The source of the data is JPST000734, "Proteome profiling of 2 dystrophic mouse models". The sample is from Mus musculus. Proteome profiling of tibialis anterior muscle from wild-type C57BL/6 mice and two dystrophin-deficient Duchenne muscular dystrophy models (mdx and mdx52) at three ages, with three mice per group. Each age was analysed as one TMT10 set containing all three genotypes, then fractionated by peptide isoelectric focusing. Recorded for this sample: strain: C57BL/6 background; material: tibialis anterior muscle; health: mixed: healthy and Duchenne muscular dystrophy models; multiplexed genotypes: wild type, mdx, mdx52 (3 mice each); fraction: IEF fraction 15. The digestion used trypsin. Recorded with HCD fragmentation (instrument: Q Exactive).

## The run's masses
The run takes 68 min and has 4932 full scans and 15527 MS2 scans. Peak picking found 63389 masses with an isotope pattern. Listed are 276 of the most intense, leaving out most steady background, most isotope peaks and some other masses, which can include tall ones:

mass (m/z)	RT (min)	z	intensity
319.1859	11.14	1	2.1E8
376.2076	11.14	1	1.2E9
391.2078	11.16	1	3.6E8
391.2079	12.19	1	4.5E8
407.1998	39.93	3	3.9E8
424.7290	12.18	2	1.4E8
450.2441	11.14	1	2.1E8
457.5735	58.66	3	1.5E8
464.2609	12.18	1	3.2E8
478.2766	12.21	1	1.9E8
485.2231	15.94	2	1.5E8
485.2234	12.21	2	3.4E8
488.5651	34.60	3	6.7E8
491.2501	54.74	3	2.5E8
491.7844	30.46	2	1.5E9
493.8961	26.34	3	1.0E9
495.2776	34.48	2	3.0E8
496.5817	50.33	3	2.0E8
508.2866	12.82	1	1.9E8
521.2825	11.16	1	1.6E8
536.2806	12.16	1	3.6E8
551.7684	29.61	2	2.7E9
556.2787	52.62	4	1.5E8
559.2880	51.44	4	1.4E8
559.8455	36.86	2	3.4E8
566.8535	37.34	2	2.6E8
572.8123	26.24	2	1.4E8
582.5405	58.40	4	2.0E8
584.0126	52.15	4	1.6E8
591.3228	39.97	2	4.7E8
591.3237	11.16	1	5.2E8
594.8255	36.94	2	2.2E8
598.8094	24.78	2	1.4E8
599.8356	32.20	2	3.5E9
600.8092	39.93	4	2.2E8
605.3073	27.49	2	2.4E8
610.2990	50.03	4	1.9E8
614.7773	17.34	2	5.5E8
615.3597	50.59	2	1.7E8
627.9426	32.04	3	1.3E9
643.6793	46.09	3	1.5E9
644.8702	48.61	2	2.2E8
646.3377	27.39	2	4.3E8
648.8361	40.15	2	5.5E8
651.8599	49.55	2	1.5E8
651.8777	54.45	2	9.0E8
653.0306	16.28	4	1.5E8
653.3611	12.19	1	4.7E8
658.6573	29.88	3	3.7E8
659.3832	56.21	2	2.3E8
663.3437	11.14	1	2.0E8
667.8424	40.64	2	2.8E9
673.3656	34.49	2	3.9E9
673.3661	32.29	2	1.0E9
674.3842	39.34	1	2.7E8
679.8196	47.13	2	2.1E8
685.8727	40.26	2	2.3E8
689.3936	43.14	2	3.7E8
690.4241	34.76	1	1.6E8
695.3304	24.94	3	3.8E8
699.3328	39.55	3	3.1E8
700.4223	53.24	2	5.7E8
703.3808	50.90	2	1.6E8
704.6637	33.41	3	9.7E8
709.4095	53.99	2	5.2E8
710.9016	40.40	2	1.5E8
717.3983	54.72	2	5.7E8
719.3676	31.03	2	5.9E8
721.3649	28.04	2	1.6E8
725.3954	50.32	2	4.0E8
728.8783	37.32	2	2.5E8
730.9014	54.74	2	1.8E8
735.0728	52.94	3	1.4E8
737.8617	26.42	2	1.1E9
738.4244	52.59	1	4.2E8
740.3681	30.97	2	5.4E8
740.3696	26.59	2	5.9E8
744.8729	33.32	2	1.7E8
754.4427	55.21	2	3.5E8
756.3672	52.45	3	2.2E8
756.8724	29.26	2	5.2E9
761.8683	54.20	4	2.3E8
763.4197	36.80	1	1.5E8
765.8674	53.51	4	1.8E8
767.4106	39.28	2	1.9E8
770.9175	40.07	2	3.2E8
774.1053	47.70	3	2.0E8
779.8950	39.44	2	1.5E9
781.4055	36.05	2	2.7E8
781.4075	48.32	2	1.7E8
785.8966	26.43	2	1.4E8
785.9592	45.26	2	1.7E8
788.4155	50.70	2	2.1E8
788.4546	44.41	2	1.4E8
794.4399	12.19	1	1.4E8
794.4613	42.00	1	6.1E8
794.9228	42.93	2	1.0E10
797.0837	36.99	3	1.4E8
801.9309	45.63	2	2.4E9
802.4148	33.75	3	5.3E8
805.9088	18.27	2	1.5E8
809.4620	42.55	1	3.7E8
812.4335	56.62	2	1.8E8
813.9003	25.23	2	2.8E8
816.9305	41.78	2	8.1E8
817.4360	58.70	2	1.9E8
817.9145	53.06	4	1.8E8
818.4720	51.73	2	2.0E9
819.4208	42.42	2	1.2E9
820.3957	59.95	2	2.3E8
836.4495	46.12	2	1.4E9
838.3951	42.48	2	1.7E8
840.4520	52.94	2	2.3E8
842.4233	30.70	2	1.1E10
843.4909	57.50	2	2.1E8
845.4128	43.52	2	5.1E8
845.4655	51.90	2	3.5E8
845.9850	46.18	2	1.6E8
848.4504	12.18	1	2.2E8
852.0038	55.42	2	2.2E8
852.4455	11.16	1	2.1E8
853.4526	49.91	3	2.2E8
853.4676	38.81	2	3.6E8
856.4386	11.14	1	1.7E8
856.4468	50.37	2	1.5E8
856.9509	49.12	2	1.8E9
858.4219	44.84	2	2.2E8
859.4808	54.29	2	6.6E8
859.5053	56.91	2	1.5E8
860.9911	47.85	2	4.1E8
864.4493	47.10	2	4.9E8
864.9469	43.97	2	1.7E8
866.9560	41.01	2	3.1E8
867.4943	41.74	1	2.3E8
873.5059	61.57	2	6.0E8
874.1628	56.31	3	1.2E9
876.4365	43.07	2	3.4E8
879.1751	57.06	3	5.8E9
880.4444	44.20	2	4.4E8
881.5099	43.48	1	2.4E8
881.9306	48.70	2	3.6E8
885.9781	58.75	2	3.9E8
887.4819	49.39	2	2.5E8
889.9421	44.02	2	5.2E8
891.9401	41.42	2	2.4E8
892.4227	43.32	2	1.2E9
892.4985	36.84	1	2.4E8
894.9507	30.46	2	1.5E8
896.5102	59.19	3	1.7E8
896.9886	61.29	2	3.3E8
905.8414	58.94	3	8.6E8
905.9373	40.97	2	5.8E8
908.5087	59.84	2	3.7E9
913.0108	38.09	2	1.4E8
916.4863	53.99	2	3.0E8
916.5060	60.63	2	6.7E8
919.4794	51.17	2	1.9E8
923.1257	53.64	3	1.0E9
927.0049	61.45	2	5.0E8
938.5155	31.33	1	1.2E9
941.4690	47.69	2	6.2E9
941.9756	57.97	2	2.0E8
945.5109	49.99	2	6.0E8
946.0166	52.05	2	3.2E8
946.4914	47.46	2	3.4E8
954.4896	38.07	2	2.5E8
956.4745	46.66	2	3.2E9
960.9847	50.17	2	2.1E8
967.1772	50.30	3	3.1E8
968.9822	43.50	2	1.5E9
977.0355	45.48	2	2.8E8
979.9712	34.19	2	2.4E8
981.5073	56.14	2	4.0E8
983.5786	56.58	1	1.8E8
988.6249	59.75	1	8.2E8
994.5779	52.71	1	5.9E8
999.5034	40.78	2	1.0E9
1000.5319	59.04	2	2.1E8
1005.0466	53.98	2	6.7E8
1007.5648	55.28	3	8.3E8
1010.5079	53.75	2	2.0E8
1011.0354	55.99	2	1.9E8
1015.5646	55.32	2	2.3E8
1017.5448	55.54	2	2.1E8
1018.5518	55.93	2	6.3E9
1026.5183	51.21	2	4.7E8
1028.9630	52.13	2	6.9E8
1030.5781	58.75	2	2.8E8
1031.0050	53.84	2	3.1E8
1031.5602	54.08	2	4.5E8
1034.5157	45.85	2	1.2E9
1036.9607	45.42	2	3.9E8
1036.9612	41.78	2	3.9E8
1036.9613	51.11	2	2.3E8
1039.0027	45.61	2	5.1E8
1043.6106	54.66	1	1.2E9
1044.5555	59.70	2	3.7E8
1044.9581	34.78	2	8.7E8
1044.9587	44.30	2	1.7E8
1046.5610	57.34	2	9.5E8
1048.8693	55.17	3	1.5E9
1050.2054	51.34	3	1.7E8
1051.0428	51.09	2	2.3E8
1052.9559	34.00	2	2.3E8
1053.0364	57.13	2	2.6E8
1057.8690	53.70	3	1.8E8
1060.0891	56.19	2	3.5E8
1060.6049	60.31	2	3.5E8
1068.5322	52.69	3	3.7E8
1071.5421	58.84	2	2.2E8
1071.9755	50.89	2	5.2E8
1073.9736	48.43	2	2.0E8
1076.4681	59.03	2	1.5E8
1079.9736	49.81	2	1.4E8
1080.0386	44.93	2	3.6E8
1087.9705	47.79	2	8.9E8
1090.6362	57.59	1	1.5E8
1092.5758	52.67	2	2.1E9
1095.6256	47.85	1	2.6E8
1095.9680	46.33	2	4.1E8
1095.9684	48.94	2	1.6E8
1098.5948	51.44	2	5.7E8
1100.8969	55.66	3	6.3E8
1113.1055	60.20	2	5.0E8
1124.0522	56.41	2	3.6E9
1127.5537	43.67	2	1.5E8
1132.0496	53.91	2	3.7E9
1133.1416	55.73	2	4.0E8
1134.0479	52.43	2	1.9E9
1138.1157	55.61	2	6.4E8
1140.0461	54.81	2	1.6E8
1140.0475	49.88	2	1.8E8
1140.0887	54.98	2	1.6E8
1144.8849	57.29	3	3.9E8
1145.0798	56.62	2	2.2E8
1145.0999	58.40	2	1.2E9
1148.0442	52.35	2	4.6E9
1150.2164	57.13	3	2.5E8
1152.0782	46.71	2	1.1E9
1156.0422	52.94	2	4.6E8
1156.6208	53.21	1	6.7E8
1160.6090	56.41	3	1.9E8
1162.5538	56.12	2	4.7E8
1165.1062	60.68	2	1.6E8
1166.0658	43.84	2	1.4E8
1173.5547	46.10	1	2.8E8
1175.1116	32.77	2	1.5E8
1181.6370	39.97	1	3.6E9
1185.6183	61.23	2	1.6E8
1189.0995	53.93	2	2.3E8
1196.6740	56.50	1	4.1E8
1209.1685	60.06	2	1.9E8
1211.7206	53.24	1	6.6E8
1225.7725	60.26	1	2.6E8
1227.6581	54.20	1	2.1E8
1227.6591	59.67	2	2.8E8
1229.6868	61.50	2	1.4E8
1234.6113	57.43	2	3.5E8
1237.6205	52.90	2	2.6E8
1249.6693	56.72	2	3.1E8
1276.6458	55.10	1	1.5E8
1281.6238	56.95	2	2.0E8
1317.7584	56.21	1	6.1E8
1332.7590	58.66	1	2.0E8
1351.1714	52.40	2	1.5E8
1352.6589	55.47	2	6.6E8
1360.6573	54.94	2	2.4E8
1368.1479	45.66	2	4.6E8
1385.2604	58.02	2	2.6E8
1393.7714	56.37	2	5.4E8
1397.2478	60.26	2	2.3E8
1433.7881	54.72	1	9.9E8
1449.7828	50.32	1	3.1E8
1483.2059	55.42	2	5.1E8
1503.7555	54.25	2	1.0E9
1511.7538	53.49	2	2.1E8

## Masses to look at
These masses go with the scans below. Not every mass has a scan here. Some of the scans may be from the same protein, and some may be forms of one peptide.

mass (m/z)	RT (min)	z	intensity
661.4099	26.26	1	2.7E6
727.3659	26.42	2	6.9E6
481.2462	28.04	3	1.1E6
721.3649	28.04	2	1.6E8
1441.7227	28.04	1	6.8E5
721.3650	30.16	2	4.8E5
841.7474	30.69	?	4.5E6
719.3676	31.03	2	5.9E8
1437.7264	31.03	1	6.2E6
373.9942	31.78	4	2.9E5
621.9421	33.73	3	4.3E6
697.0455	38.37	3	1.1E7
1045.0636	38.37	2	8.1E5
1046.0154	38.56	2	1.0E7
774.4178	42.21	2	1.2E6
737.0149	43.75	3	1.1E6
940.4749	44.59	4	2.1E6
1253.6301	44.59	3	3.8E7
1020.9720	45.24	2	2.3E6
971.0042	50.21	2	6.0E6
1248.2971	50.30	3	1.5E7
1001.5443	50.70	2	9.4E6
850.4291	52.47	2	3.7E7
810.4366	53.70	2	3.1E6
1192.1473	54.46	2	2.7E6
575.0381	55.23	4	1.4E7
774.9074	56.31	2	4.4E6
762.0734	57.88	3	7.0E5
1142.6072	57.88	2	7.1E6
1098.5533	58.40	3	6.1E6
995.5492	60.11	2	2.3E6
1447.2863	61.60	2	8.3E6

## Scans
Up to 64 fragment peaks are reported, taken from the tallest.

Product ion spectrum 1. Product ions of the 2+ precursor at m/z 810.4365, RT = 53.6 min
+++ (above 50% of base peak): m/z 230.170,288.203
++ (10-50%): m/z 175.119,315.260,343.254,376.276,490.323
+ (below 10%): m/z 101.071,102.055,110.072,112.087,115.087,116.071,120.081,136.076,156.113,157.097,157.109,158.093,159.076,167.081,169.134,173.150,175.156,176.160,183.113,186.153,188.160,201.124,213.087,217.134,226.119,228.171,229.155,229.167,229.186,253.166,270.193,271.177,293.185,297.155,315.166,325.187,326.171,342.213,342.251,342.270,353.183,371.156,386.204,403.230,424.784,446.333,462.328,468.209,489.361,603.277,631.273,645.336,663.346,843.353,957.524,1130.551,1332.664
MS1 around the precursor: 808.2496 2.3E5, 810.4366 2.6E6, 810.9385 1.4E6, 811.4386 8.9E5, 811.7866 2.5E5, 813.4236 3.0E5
Proposed peptides: {"[+229.1629]-LFPPSADYPDLR": "99%"}
From: Creatine kinase S-type, mitochondrial (Ckmt2, Q6P8J7)
Fragment annotation:
112.087 → immonium R-NH3
120.081 → immonium F
136.076 → immonium Y
157.109 → y1-H2O
158.093 → y1-NH3
159.076 → int. SA
175.119 → y1
213.087 → int. PD
230.170 → intact tag
270.193 → y2-H2O
271.177 → y2-NH3
288.203 → y2
315.260 → a1
326.171 → int. PDL
343.254 → b1
353.183 → int. PPSA
371.156 → int. PSAD
386.204 → y3-NH3
403.230 → y3
462.328 → a2
468.209 → int. PPSAD
490.323 → b2
631.273 → int. PPSADY
645.336 → y5-H2O
663.346 → y5
957.524 → b7
1130.551 → y10
1332.664 → b10

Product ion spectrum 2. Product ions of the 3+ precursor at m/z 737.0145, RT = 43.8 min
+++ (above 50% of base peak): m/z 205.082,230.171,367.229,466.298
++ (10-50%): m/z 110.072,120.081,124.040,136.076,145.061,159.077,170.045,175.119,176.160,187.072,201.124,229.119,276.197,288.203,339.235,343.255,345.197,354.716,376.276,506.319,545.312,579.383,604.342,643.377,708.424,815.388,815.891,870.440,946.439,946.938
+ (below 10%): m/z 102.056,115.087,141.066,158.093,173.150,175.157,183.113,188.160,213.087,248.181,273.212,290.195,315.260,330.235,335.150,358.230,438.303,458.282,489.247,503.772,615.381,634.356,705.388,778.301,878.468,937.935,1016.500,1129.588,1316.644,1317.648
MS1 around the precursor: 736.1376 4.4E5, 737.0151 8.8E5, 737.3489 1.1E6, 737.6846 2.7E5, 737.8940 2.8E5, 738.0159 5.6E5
Proposed peptides: {"[+229.1629]-HVLEYNEERDDFDLDA": "90%"}
From: U3 small nucleolar ribonucleoprotein protein IMP3 (Imp3, Q921Y2)
Fragment annotation:
102.056 → immonium E
110.072 → immonium H
120.081 → immonium F
136.076 → immonium Y
187.072 → y2-H2O
201.124 → int. DL-CO
205.082 → y2
229.119 → int. DL
230.171 → intact tag
290.195 → b3^2+
339.235 → a1
354.716 → b4^2+
367.229 → b1
438.303 → a2
466.298 → b2
579.383 → b3
708.424 → b4
815.388 → b11^2+
815.891 → b11^2+ isotope
946.439 → b13^2+
946.938 → b13^2+ isotope

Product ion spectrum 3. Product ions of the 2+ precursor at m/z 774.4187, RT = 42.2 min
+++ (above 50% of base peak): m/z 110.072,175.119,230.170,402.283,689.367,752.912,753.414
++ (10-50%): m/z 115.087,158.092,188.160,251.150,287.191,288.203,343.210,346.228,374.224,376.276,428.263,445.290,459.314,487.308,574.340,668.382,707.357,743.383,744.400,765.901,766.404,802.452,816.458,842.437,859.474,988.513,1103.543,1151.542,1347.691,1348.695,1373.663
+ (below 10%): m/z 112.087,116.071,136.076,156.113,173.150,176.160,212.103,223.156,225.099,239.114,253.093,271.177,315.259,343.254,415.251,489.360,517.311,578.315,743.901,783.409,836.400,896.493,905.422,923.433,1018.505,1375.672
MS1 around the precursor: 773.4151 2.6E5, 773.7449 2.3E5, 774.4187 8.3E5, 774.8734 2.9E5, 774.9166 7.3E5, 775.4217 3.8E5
Proposed peptides: {"[+229.1629]-GSLSDLGEDR[+0.9840]LR": "90%"}
From: Cardiomyopathy-associated protein 5 (Cmya5, Q70KF4)
Fragment annotation:
112.087 → immonium R-NH3
158.092 → y1-NH3
175.119 → y1
230.170 → intact tag
271.177 → y2-NH3
287.191 → b1
288.203 → y2
346.228 → a2
374.224 → b2
428.263 → y3-NH3
445.290 → y3
459.314 → a3
487.308 → b3
574.340 → b4
689.367 → b5
765.901 → precursor-NH3^2+
766.404 → precursor-NH3^2+ isotope
802.452 → b6
842.437 → y7-NH3
859.474 → b7
988.513 → b8
1103.543 → b9

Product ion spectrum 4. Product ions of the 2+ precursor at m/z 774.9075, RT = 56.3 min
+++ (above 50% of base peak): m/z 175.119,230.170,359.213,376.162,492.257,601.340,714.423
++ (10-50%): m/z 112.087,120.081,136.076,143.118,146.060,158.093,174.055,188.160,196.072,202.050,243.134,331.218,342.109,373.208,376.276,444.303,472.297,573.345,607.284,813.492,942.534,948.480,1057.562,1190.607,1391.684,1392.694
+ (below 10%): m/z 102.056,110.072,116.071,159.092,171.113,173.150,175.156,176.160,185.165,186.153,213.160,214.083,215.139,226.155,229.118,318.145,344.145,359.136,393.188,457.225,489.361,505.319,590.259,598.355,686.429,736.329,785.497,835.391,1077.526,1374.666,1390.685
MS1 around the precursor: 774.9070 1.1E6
Proposed peptides: {"[+229.1629]-ELELVEDVW[+31.9898]R": "90%"}
From: RILP-like protein 1 (Rilpl1, Q9JJC6)
Fragment annotation:
102.056 → immonium E
112.087 → immonium R-NH3
158.093 → y1-NH3
159.092 → immonium W
175.119 → y1
185.165 → int. LV-CO
213.160 → int. LV
215.139 → int. LE-CO
229.118 → int. VE
230.170 → intact tag
243.134 → int. LE
318.145 → int. VW[+31.9898]
331.218 → a1
344.145 → int. VED
359.213 → b1
376.162 → y2-NH3
393.188 → y2
444.303 → a2
472.297 → b2
492.257 → y3
573.345 → a3
590.259 → y4-NH3
601.340 → b3
607.284 → y4
686.429 → a4
714.423 → b4
736.329 → y5
785.497 → a5
813.492 → b5
835.391 → y6
942.534 → b6
948.480 → y7
1057.562 → b7
1077.526 → y8
1190.607 → y9

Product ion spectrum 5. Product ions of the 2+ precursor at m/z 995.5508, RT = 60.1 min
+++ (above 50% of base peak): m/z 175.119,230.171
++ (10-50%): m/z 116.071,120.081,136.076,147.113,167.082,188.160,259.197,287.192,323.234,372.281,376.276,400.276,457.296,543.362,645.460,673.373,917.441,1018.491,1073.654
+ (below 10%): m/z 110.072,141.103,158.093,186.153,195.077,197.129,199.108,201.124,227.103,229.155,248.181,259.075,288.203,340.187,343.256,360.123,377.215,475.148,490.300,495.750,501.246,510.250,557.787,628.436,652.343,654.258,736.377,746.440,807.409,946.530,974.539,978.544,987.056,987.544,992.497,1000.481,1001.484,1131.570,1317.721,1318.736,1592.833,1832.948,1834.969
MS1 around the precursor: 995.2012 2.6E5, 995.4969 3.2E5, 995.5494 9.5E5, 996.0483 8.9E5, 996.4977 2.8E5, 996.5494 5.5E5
Proposed peptides: {"[+229.1629]-GLGTDEDTLIE[+14.0157]ILTTR": "85%"}
From: Annexin A1 (Anxa1, P10107)
Fragment annotation:
158.093 → y1-NH3
175.119 → y1
230.171 → intact tag
259.197 → a1
287.192 → b1
372.281 → a2
377.215 → y3
400.276 → b2
457.296 → b3
490.300 → y4
673.373 → b5
746.440 → y6
917.441 → b7
1000.481 → b8-H2O
1001.484 → b8-H2O isotope
1018.491 → b8
1073.654 → y9
1131.570 → b9
1317.721 → y11

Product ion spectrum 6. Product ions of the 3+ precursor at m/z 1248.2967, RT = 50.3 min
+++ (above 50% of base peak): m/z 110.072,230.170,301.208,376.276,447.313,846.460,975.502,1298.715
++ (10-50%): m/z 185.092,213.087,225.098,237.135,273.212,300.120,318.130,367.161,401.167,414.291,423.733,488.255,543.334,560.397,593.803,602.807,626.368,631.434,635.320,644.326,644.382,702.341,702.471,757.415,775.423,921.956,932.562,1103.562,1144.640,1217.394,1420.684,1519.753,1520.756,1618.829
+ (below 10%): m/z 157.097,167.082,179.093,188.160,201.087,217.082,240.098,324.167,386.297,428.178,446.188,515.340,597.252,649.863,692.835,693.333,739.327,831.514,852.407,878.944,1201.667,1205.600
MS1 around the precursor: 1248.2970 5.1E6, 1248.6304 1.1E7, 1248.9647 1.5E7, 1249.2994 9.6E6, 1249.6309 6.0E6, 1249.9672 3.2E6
Proposed peptides: {"[+229.1629]-ALETMAEQTTDVVHSPSTDTTPGPDTEAALAK[+229.1629]": "99%"}
From: Microtubule-associated protein 4 (Map4, P27546)
Fragment annotation:
110.072 → immonium H
157.097 → int. SP-CO
167.082 → int. SP-H2O
185.092 → int. SP
201.087 → int. AE
213.087 → int. PD
217.082 → int. TD
225.098 → int. HS
230.170 → intact tag
237.135 → int. VH
273.212 → a1
300.120 → int. TTD-H2O
301.208 → b1
318.130 → int. TTD
324.167 → int. VHS
367.161 → int. PGPD
376.276 → y1
386.297 → a2
401.167 → int. PSTD
414.291 → b2
446.188 → int. QTTD
447.313 → y2
515.340 → a3
543.334 → b3
560.397 → y3
597.252 → int. PGPDTE
626.368 → b4-H2O
631.434 → y4
644.382 → b4
649.863 → y11^2+
702.471 → y5
757.415 → b5-H2O
775.423 → b5
831.514 → y6
846.460 → b6
921.956 → b15^2+
932.562 → y7
975.502 → b7
1103.562 → b8
1144.640 → y9
1201.667 → y10
1298.715 → y11
1420.684 → b11
1519.753 → b12
1520.756 → b12 isotope
1618.829 → b13

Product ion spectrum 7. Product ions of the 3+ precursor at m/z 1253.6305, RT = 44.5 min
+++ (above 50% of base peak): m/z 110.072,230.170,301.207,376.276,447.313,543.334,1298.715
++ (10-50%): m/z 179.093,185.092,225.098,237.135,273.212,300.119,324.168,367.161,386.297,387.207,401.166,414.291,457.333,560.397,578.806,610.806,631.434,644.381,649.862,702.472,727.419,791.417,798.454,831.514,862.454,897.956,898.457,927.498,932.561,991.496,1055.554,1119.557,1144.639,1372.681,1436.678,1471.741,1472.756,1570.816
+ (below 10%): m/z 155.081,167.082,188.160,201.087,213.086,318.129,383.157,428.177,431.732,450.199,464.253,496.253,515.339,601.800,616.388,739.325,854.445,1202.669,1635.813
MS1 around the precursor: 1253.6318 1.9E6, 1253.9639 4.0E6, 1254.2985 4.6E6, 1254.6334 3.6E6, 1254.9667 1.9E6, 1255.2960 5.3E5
Against scan 6, the neutral mass is about 16.00 Da heavier. The peaks in common include scan 6's y3, y4, y5, y6, y7, y9, y11 and y11^2+. Shifted by that mass: that scan's b5 to 791.417, b6 to 862.454, b7 to 991.496, b8 to 1119.557, b11 to 1436.678.
Proposed peptides: {"[+229.1629]-ALETM[+15.9949]AEQTTDVVHSPSTDTTPGPDTEAALAK[+229.1629]": "99%"}
From: Microtubule-associated protein 4 (Map4, P27546)
Fragment annotation:
110.072 → immonium H
155.081 → int. PG
167.082 → int. SP-H2O
185.092 → int. SP
201.087 → int. AE
213.086 → int. PD
225.098 → int. HS
230.170 → intact tag
237.135 → int. VH
273.212 → a1
300.119 → int. TTD-H2O
301.207 → b1
318.129 → int. TTD
324.168 → int. VHS
367.161 → int. PGPD
376.276 → y1
386.297 → a2
401.166 → int. PSTD
414.291 → b2
447.313 → y2
515.339 → a3
543.334 → b3
560.397 → y3
616.388 → a4
631.434 → y4
644.381 → b4
649.862 → y11^2+
702.472 → y5
727.419 → b5-CH4SO
791.417 → b5
798.454 → b6-CH4SO
831.514 → y6
862.454 → b6
927.498 → b7-CH4SO
932.561 → y7
991.496 → b7
1055.554 → b8-CH4SO
1119.557 → b8
1144.639 → y9
1298.715 → y11
1372.681 → b11-CH4SO
1436.678 → b11
1471.741 → b12-CH4SO
1472.756 → b12-CH4SO isotope
1570.816 → b13-CH4SO

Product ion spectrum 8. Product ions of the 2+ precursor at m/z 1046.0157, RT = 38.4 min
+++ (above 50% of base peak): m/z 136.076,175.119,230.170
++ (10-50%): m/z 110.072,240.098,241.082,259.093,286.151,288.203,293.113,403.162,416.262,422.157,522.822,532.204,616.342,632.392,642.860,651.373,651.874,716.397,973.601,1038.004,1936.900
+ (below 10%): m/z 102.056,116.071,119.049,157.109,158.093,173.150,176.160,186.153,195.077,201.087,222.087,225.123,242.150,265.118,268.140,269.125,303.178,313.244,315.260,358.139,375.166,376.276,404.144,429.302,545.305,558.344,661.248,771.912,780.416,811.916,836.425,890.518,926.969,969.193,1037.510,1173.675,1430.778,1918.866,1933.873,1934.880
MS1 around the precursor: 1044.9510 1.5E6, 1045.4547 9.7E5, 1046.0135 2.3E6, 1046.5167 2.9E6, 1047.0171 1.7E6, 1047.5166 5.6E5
Proposed peptides: no peptide assigned

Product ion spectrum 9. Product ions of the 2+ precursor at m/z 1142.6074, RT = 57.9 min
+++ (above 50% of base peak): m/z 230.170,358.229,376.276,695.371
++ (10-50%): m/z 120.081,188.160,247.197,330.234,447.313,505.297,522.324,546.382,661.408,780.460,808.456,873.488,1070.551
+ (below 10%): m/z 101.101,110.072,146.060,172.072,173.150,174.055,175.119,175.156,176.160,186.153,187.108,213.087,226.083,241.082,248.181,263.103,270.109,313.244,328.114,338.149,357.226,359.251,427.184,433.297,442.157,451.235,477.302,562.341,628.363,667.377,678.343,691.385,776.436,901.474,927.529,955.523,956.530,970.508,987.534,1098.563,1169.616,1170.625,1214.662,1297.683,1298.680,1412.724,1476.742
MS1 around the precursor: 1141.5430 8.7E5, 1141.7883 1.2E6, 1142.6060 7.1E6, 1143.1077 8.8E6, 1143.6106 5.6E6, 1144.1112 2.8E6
Proposed peptides: {"[+229.1629]-QFW[+3.9949]IFDVQNPDDVAK[+229.1629]": "90%"}
From: Platelet glycoprotein 4 (Cd36, Q08857)
Fragment annotation:
120.081 → immonium F
213.087 → int. PD
230.170 → intact tag
263.103 → int. FD
328.114 → int. PDD
330.234 → a1
338.149 → int. FW[+3.9949]
358.229 → b1
359.251 → y1-NH3
376.276 → y1
427.184 → int. PDDV
442.157 → int. NPDD
447.313 → y2
451.235 → int. FW[+3.9949]I
477.302 → a2
505.297 → b2
546.382 → y3
661.408 → y4
667.377 → a3
678.343 → b3-NH3
695.371 → b3
776.436 → y5
780.460 → a4
808.456 → b4
873.488 → y6
927.529 → a5
955.523 → b5
956.530 → b5 isotope
970.508 → y7-NH3
987.534 → y7
1070.551 → b6
1098.563 → y8-NH3
1169.616 → b7
1170.625 → b7 isotope
1214.662 → y9
1297.683 → b8
1298.680 → b8 isotope
1476.742 → y11

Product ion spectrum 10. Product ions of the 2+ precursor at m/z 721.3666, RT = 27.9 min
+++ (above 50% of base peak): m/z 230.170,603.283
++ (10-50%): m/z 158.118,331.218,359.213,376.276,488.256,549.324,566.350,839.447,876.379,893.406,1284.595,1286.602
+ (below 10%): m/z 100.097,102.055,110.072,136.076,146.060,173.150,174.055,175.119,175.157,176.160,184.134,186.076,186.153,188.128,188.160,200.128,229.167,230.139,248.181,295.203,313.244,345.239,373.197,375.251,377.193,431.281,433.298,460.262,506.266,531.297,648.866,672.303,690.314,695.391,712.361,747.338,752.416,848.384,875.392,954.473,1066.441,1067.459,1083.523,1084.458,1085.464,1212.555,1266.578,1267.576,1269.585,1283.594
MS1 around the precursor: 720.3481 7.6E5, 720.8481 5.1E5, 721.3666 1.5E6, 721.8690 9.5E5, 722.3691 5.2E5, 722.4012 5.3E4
Proposed peptides: {"[+229.1629]-EEDSGEW[+3.9949]K[+229.1629]": "90%"}
From: Myomesin 2 (Myom2, Q14BI5)
Fragment annotation:
102.055 → immonium E
230.170 → intact tag
331.218 → a1
359.213 → b1
376.276 → y1
460.262 → a2
488.256 → b2
549.324 → y2-NH3
566.350 → y2
603.283 → b3
672.303 → b4-H2O
690.314 → b4
695.391 → y3
712.361 → precursor-H2O^2+
747.338 → b5
752.416 → y4
839.447 → y5
848.384 → a6
876.379 → b6
954.473 → y6
1083.523 → y7

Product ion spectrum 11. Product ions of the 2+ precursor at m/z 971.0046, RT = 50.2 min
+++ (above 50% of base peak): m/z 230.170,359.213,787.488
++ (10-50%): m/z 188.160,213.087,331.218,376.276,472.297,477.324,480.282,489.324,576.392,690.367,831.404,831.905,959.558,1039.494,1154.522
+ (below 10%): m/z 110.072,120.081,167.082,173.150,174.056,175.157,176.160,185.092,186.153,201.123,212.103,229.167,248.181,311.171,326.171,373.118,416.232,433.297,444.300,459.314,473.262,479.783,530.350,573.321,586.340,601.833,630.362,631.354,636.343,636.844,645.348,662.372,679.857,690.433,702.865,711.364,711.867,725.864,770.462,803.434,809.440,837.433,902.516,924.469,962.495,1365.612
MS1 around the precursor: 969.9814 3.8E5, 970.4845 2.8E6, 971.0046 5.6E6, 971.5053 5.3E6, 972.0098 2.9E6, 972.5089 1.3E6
Proposed peptides: {"[+229.1629]-ELW[+31.9898]FSDDPNVTK[+229.1629]": "90%"}
From: Apoptosis-inducing factor 1, mitochondrial (Aifm1, Q9Z0X1)
Fragment annotation:
120.081 → immonium F
185.092 → int. DP-CO
201.123 → int. VT
212.103 → int. PN
213.087 → int. DP
230.170 → intact tag
311.171 → int. PNV
331.218 → a1
359.213 → b1
376.276 → y1
444.300 → a2
459.314 → y2-H2O
472.297 → b2
477.324 → y2
576.392 → y3
662.372 → a3
690.367 → b3
690.433 → y4
770.462 → y5-NH3
787.488 → y5
809.440 → a4
837.433 → b4
902.516 → y6
924.469 → b5
962.495 → precursor-NH3^2+
1039.494 → b6
1154.522 → b7
1365.612 → b9

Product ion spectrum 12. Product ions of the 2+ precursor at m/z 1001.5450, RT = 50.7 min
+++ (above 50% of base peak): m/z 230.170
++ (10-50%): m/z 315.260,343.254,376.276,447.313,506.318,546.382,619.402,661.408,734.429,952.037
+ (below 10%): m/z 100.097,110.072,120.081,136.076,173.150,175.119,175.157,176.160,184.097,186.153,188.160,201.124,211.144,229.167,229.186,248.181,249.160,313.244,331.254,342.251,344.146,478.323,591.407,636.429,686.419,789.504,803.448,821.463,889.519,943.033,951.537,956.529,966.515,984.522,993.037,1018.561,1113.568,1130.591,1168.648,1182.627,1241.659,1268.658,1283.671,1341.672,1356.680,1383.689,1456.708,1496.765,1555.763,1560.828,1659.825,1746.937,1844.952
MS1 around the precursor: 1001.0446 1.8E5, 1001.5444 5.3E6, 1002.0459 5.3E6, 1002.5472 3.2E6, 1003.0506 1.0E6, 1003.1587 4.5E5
Proposed peptides: {"[+229.1629]-LYIDSYEK[+100.0160]DVAK[+229.1629]": "90%"}
From: Phosphoglucomutase-1 (Pgm1, Q9D0F9)
Fragment annotation:
136.076 → immonium Y
230.170 → intact tag
315.260 → a1
343.254 → b1
344.146 → int. K[+100.0160]D
376.276 → y1
447.313 → y2
478.323 → a2
506.318 → b2
546.382 → y3
591.407 → a3
619.402 → b3
661.408 → y4
734.429 → b4
803.448 → b5-H2O
821.463 → b5
889.519 → y5
956.529 → a6
966.515 → b6-H2O
984.522 → b6
993.037 → precursor-NH3^2+
1018.561 → y6
1113.568 → b7
1268.658 → y8
1341.672 → b8
1383.689 → y9
1456.708 → b9
1496.765 → y10
1555.763 → b10
1659.825 → y11

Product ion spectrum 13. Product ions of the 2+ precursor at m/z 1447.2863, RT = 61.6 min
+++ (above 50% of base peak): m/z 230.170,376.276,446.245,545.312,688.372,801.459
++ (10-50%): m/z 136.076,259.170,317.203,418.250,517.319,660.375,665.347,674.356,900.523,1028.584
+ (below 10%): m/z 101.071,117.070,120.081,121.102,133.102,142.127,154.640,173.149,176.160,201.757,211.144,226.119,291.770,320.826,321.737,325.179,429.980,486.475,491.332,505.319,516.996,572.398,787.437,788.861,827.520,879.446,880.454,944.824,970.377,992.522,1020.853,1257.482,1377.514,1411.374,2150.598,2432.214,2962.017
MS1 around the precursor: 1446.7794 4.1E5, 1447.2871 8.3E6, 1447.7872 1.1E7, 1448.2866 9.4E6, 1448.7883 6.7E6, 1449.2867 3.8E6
Proposed peptides: {"[+229.1629]-SEVE[+14.0157]LVQIVIDGVNYLVDC[+57.0215]EK[+229.1629]": "90%"}
From: Creatine kinase S-type, mitochondrial (Ckmt2, Q6P8J7)
Fragment annotation:
101.071 → immonium Q
136.076 → immonium Y
230.170 → intact tag
317.203 → b1
376.276 → y1
418.250 → a2
446.245 → b2
505.319 → y2
517.319 → a3
545.312 → b3
660.375 → a4
665.347 → y3
688.372 → b4
801.459 → b5
879.446 → y5
880.454 → y5 isotope
900.523 → b6
992.522 → y6
1028.584 → b7

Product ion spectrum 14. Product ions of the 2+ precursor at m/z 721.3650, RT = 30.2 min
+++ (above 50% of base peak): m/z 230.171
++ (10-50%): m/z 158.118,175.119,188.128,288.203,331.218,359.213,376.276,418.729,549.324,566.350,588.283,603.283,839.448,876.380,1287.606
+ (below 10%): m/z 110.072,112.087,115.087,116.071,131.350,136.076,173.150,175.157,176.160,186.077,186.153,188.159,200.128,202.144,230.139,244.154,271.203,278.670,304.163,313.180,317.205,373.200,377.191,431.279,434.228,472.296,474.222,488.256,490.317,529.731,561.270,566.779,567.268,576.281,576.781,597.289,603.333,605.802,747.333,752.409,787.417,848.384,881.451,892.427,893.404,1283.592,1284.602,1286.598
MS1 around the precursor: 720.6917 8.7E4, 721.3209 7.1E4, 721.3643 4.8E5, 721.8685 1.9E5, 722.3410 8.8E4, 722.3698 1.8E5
The same precursor as scan 10, but 2 min later. Recurring here: that scan's b2, b3, b5, b6, y1, y2, y4 and y5.
Proposed peptides: {"[+229.1629]-EEDSGEW[+3.9949]K[+229.1629]": "90%"}
From: Myomesin 2 (Myom2, Q14BI5)
Fragment annotation:
230.171 → intact tag
331.218 → a1
359.213 → b1
376.276 → y1
488.256 → b2
549.324 → y2-NH3
566.350 → y2
603.283 → b3
747.333 → b5
752.409 → y4
839.448 → y5
848.384 → a6
876.380 → b6

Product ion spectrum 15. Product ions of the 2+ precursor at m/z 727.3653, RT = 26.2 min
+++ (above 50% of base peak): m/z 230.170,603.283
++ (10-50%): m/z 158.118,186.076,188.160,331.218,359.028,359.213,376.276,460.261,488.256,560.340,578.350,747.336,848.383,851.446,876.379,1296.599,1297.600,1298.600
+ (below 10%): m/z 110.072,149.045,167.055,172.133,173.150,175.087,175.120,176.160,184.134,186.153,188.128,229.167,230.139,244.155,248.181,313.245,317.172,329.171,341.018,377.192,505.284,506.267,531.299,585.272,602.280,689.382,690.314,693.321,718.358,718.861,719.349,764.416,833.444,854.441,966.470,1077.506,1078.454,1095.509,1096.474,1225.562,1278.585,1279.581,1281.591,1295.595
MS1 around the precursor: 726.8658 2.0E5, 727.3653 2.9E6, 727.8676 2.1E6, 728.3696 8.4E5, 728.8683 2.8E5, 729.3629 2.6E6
Against scan 10, this peptide measures about 12.00 Da heavier. Recurring here: scan 10's b1, b2, b3, b4, b5, b6 and y1. Moved by the same mass: scan 10's y2 to 578.350, y4 to 764.416, y5 to 851.446, y6 to 966.470, y7 to 1095.509.
Proposed peptides: {"[+229.1629]-EEDSGEW[+15.9949]K[+229.1629]": "90%"}
From: Myomesin 2 (Myom2, Q14BI5)
Fragment annotation:
230.170 → intact tag
331.218 → a1
359.213 → b1
376.276 → y1
460.261 → a2
488.256 → b2
560.340 → y2-H2O
578.350 → y2
585.272 → b3-H2O
603.283 → b3
689.382 → y3-H2O
690.314 → b4
718.358 → precursor-H2O^2+
718.861 → precursor-H2O^2+ isotope
747.336 → b5
764.416 → y4
833.444 → y5-H2O
848.383 → a6
851.446 → y5
876.379 → b6
966.470 → y6
1077.506 → y7-H2O
1078.454 → b7
1095.509 → y7

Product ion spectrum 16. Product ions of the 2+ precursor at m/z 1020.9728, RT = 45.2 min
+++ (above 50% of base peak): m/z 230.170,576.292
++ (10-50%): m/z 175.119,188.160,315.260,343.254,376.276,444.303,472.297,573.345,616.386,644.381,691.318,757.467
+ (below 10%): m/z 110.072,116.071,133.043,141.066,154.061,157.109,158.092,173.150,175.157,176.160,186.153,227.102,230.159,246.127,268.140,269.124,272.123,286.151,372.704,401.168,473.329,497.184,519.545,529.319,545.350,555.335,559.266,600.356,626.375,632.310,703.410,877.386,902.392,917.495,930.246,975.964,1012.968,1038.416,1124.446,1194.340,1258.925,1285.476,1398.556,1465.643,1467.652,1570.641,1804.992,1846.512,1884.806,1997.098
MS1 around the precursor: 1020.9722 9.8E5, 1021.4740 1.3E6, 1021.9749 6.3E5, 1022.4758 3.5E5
Proposed peptides: {"[+229.1629]-LETALC[+57.0215]SC[+57.0215]ADDC[+57.0215]LQR": "99%"}
From: Ectonucleotide pyrophosphatase/phosphodiesterase family member 3 (Enpp3, Q6DYE8)
Fragment annotation:
133.043 → immonium C(cam)
157.109 → y1-H2O
158.092 → y1-NH3
175.119 → y1
230.170 → intact tag
286.151 → y2-NH3
315.260 → a1
343.254 → b1
444.303 → a2
472.297 → b2
545.350 → a3
555.335 → b3-H2O
559.266 → y4-NH3
573.345 → b3
576.292 → y4
616.386 → a4
626.375 → b4-H2O
644.381 → b4
691.318 → y5
757.467 → b5
877.386 → y7
917.495 → b6
1124.446 → y9
1465.643 → b11

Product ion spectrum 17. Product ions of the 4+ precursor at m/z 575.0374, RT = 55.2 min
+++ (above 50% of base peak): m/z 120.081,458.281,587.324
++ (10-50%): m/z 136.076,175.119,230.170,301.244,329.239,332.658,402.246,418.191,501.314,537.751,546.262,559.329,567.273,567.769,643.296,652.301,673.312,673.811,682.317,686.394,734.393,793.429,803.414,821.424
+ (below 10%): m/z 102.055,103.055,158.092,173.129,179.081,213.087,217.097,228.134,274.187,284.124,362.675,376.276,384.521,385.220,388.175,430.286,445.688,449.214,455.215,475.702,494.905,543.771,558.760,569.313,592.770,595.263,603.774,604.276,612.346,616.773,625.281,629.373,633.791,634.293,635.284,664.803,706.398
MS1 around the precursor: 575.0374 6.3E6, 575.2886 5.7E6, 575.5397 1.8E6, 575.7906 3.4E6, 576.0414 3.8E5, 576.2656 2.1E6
Proposed peptides: no peptide assigned

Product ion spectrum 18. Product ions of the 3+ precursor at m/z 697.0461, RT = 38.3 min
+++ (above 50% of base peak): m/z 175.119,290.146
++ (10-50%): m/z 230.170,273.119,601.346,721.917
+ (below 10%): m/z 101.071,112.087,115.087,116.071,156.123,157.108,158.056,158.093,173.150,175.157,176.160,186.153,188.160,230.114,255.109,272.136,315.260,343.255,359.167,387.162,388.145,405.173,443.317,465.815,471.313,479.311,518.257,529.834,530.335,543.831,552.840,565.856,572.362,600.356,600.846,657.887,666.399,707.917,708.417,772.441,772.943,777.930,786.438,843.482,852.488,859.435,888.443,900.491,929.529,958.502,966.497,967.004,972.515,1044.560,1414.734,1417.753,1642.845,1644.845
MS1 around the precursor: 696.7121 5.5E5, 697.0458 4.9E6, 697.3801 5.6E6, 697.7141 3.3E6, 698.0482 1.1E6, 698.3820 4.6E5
Proposed peptides: {"[+229.1629]-LQEK[+229.1629]EDLQELN[+0.9840]DR": "99%"}
From: Prelamin-A/C (Lmna, P48678)
Fragment annotation:
101.071 → immonium Q
112.087 → immonium R-NH3
157.108 → y1-H2O
158.093 → y1-NH3
175.119 → y1
230.170 → intact tag
272.136 → y2-H2O
273.119 → y2-NH3
290.146 → y2
315.260 → a1
343.255 → b1
387.162 → y3-H2O
388.145 → y3-NH3
405.173 → y3
443.317 → a2
471.313 → b2
479.311 → b4^2+
518.257 → y4
543.831 → b5^2+
572.362 → a3
600.356 → b3
601.346 → b6^2+
657.887 → b7^2+
721.917 → b8^2+
777.930 → b9-NH3^2+
786.438 → b9^2+
888.443 → y7
900.491 → b11^2+

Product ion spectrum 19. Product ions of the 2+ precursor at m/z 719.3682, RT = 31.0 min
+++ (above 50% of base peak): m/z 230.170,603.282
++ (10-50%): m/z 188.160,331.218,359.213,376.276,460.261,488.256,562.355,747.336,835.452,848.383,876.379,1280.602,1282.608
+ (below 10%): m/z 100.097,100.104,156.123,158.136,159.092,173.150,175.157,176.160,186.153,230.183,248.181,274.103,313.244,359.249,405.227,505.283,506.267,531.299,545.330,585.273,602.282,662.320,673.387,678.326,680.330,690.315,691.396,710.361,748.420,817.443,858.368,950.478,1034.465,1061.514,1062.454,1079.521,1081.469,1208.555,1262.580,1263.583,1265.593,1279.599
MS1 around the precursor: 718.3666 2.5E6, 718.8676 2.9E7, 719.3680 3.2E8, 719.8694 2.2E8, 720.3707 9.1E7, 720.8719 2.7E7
Compared with scan 14, this peptide measures about 3.99 Da lighter. Recurring here: scan 14's b1, b2, b3, b5, b6 and y1. Shifted by that mass: that scan's y2 to 562.355, y4 to 748.420, y5 to 835.452.
Proposed peptides: {"[+229.1629]-EEDSGEWK[+229.1629]": "99%"}
From: Myomesin 2 (Myom2, Q14BI5)
Fragment annotation:
159.092 → immonium W
230.170 → intact tag
274.103 → int. SGE
331.218 → a1
359.213 → b1
359.249 → y1-NH3
376.276 → y1
460.261 → a2
488.256 → b2
545.330 → y2-NH3
562.355 → y2
585.273 → b3-H2O
603.282 → b3
662.320 → a4
673.387 → y3-H2O
690.315 → b4
691.396 → y3
710.361 → precursor-H2O^2+
747.336 → b5
748.420 → y4
817.443 → y5-H2O
835.452 → y5
848.383 → a6
858.368 → b6-H2O
876.379 → b6
950.478 → y6
1034.465 → a7
1061.514 → y7-H2O
1062.454 → b7
1079.521 → y7

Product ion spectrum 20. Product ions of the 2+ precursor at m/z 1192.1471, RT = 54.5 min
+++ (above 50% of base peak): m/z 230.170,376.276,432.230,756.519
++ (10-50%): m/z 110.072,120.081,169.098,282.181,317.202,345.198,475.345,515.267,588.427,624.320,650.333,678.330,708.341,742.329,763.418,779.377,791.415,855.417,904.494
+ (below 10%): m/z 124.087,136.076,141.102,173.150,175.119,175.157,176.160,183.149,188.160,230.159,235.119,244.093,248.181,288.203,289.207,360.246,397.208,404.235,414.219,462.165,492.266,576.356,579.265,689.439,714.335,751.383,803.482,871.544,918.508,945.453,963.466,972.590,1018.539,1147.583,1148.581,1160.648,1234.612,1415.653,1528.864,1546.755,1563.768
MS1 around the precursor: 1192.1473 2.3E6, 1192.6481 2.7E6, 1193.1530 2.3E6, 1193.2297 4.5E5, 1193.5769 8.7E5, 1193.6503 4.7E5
Proposed peptides: {"[+229.1629]-SDM[+15.9949]YILNESLTDPAIVK[+229.1629]": "99%"}
From: Exosome complex component 10 (Exosc10, P56960)
Fragment annotation:
136.076 → immonium Y
141.102 → int. PA-CO
169.098 → int. PA
230.170 → intact tag
244.093 → int. NE
282.181 → int. PAI
289.207 → a1
317.202 → b1
376.276 → y1
397.208 → int. DPAI
404.235 → a2
414.219 → b2-H2O
432.230 → b2
475.345 → y2
515.267 → b3-CH4SO
579.265 → b3
588.427 → y3
678.330 → b4-CH4SO
714.335 → a4
742.329 → b4
756.519 → y5
791.415 → b5-CH4SO
855.417 → b5
871.544 → y6
904.494 → b6-CH4SO
972.590 → y7
1018.539 → b7-CH4SO
1147.583 → b8-CH4SO
1148.581 → b8-CH4SO isotope
1234.612 → b9-CH4SO
1563.768 → b12-CH4SO

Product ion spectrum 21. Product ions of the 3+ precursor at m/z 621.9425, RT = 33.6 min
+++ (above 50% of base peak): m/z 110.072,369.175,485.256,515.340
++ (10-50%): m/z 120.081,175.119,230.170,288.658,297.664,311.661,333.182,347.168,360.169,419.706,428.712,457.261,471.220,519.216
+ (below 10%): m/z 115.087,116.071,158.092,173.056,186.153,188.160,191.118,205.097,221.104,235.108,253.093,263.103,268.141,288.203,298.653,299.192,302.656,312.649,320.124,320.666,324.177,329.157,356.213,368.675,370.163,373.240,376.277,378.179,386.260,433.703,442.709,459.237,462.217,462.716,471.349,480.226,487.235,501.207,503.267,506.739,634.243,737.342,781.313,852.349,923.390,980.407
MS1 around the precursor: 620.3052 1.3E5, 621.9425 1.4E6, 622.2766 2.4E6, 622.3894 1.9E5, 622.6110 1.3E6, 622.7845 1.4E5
Proposed peptides: none found

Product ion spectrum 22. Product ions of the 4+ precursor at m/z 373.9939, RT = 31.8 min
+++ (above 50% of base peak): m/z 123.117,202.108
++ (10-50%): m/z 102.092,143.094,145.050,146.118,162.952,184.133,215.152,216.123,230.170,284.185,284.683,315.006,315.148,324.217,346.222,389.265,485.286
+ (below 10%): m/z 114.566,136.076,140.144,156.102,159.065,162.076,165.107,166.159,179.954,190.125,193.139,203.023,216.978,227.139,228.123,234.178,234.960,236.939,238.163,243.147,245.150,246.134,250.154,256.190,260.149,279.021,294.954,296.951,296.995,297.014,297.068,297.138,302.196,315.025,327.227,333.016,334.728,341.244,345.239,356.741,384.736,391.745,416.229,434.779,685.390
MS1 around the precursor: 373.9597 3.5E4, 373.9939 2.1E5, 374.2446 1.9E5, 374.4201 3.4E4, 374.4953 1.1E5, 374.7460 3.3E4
Proposed peptides: unknown

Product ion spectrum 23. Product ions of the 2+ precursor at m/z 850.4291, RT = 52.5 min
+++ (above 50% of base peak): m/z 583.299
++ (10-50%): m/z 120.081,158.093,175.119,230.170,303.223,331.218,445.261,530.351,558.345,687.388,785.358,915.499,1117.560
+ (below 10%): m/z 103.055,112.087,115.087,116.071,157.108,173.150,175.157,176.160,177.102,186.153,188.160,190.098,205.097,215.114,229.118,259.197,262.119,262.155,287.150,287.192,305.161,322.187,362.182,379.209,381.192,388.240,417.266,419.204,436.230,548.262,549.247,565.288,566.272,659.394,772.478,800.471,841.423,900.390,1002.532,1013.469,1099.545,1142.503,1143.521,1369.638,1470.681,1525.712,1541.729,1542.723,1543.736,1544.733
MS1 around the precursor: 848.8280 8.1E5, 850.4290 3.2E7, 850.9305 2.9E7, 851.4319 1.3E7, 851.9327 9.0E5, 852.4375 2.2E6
Proposed peptides: {"[+229.1629]-TGGLEIDSDFGGFR": "99%"}
From: Apoptosis-inducing factor 1, mitochondrial (Aifm1, Q9Z0X1)
Fragment annotation:
112.087 → immonium R-NH3
120.081 → immonium F
157.108 → y1-H2O
158.093 → y1-NH3
175.119 → y1
177.102 → int. FG-CO
205.097 → int. FG
229.118 → int. ID
230.170 → intact tag
262.119 → int. FGG
303.223 → a1
305.161 → y2-NH3
322.187 → y2
331.218 → b1
362.182 → y3-NH3
379.209 → y3
388.240 → b2
417.266 → a3
419.204 → y4-NH3
436.230 → y4
445.261 → b3
530.351 → a4
558.345 → b4
566.272 → y5-NH3
583.299 → y5
659.394 → a5
687.388 → b5
772.478 → a6
785.358 → y7
800.471 → b6
841.423 → precursor-H2O^2+
900.390 → y8
915.499 → b7
1002.532 → b8
1013.469 → y9
1099.545 → b9-H2O
1117.560 → b9
1142.503 → y10
1369.638 → y13

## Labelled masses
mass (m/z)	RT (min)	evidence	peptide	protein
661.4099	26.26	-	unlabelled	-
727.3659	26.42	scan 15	[+229.1629]-EEDSGEW[+15.9949]K[+229.1629]	Myom2
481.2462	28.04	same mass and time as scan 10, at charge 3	[+229.1629]-EEDSGEW[+3.9949]K[+229.1629]	Myom2
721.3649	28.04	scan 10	[+229.1629]-EEDSGEW[+3.9949]K[+229.1629]	Myom2
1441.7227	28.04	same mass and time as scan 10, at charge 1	[+229.1629]-EEDSGEW[+3.9949]K[+229.1629]	Myom2
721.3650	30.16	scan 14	[+229.1629]-EEDSGEW[+3.9949]K[+229.1629]	Myom2
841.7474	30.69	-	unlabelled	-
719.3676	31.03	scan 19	[+229.1629]-EEDSGEWK[+229.1629]	Myom2
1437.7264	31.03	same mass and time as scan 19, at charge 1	[+229.1629]-EEDSGEWK[+229.1629]	Myom2
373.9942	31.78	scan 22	unlabelled	-
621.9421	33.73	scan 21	unlabelled	-
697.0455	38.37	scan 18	[+229.1629]-LQEK[+229.1629]EDLQELN[+0.9840]DR	Lmna
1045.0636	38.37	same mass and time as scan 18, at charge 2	[+229.1629]-LQEK[+229.1629]EDLQELN[+0.9840]DR	Lmna
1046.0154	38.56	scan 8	unlabelled	-
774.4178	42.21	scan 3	[+229.1629]-GSLSDLGEDR[+0.9840]LR	Cmya5
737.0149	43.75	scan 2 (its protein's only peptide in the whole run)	[+229.1629]-HVLEYNEERDDFDLDA	Imp3 (rests on one peptide)
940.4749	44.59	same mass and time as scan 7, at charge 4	[+229.1629]-ALETM[+15.9949]AEQTTDVVHSPSTDTTPGPDTEAALAK[+229.1629]	Map4
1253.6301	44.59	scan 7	[+229.1629]-ALETM[+15.9949]AEQTTDVVHSPSTDTTPGPDTEAALAK[+229.1629]	Map4
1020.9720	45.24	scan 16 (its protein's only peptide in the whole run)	[+229.1629]-LETALC[+57.0215]SC[+57.0215]ADDC[+57.0215]LQR	Enpp3 (rests on one peptide)
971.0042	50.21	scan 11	[+229.1629]-ELW[+31.9898]FSDDPNVTK[+229.1629]	Aifm1
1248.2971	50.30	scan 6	[+229.1629]-ALETMAEQTTDVVHSPSTDTTPGPDTEAALAK[+229.1629]	Map4
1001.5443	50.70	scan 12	[+229.1629]-LYIDSYEK[+100.0160]DVAK[+229.1629]	Pgm1
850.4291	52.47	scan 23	[+229.1629]-TGGLEIDSDFGGFR	Aifm1
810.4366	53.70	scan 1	[+229.1629]-LFPPSADYPDLR	Ckmt2
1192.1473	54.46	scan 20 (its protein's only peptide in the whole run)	[+229.1629]-SDM[+15.9949]YILNESLTDPAIVK[+229.1629]	Exosc10 (rests on one peptide)
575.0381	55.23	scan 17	unlabelled	-
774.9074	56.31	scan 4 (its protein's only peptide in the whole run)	[+229.1629]-ELELVEDVW[+31.9898]R	Rilpl1 (rests on one peptide)
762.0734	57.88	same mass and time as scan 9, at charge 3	[+229.1629]-QFW[+3.9949]IFDVQNPDDVAK[+229.1629]	Cd36
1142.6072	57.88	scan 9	[+229.1629]-QFW[+3.9949]IFDVQNPDDVAK[+229.1629]	Cd36
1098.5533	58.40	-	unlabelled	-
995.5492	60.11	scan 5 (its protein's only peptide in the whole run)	[+229.1629]-GLGTDEDTLIE[+14.0157]ILTTR	Anxa1 (rests on one peptide)
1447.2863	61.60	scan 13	[+229.1629]-SEVE[+14.0157]LVQIVIDGVNYLVDC[+57.0215]EK[+229.1629]	Ckmt2

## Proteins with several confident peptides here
- Scans 1 and 13: 2 peptides of Creatine kinase S-type, mitochondrial (Ckmt2, Q6P8J7). These scans cover residues 47-58 and 379-399 of its 419 residues.
- Scans 11 and 23: 2 peptides of Apoptosis-inducing factor 1, mitochondrial (Aifm1, Q9Z0X1). These scans cover residues 177-188 and 408-421 of its 612 residues.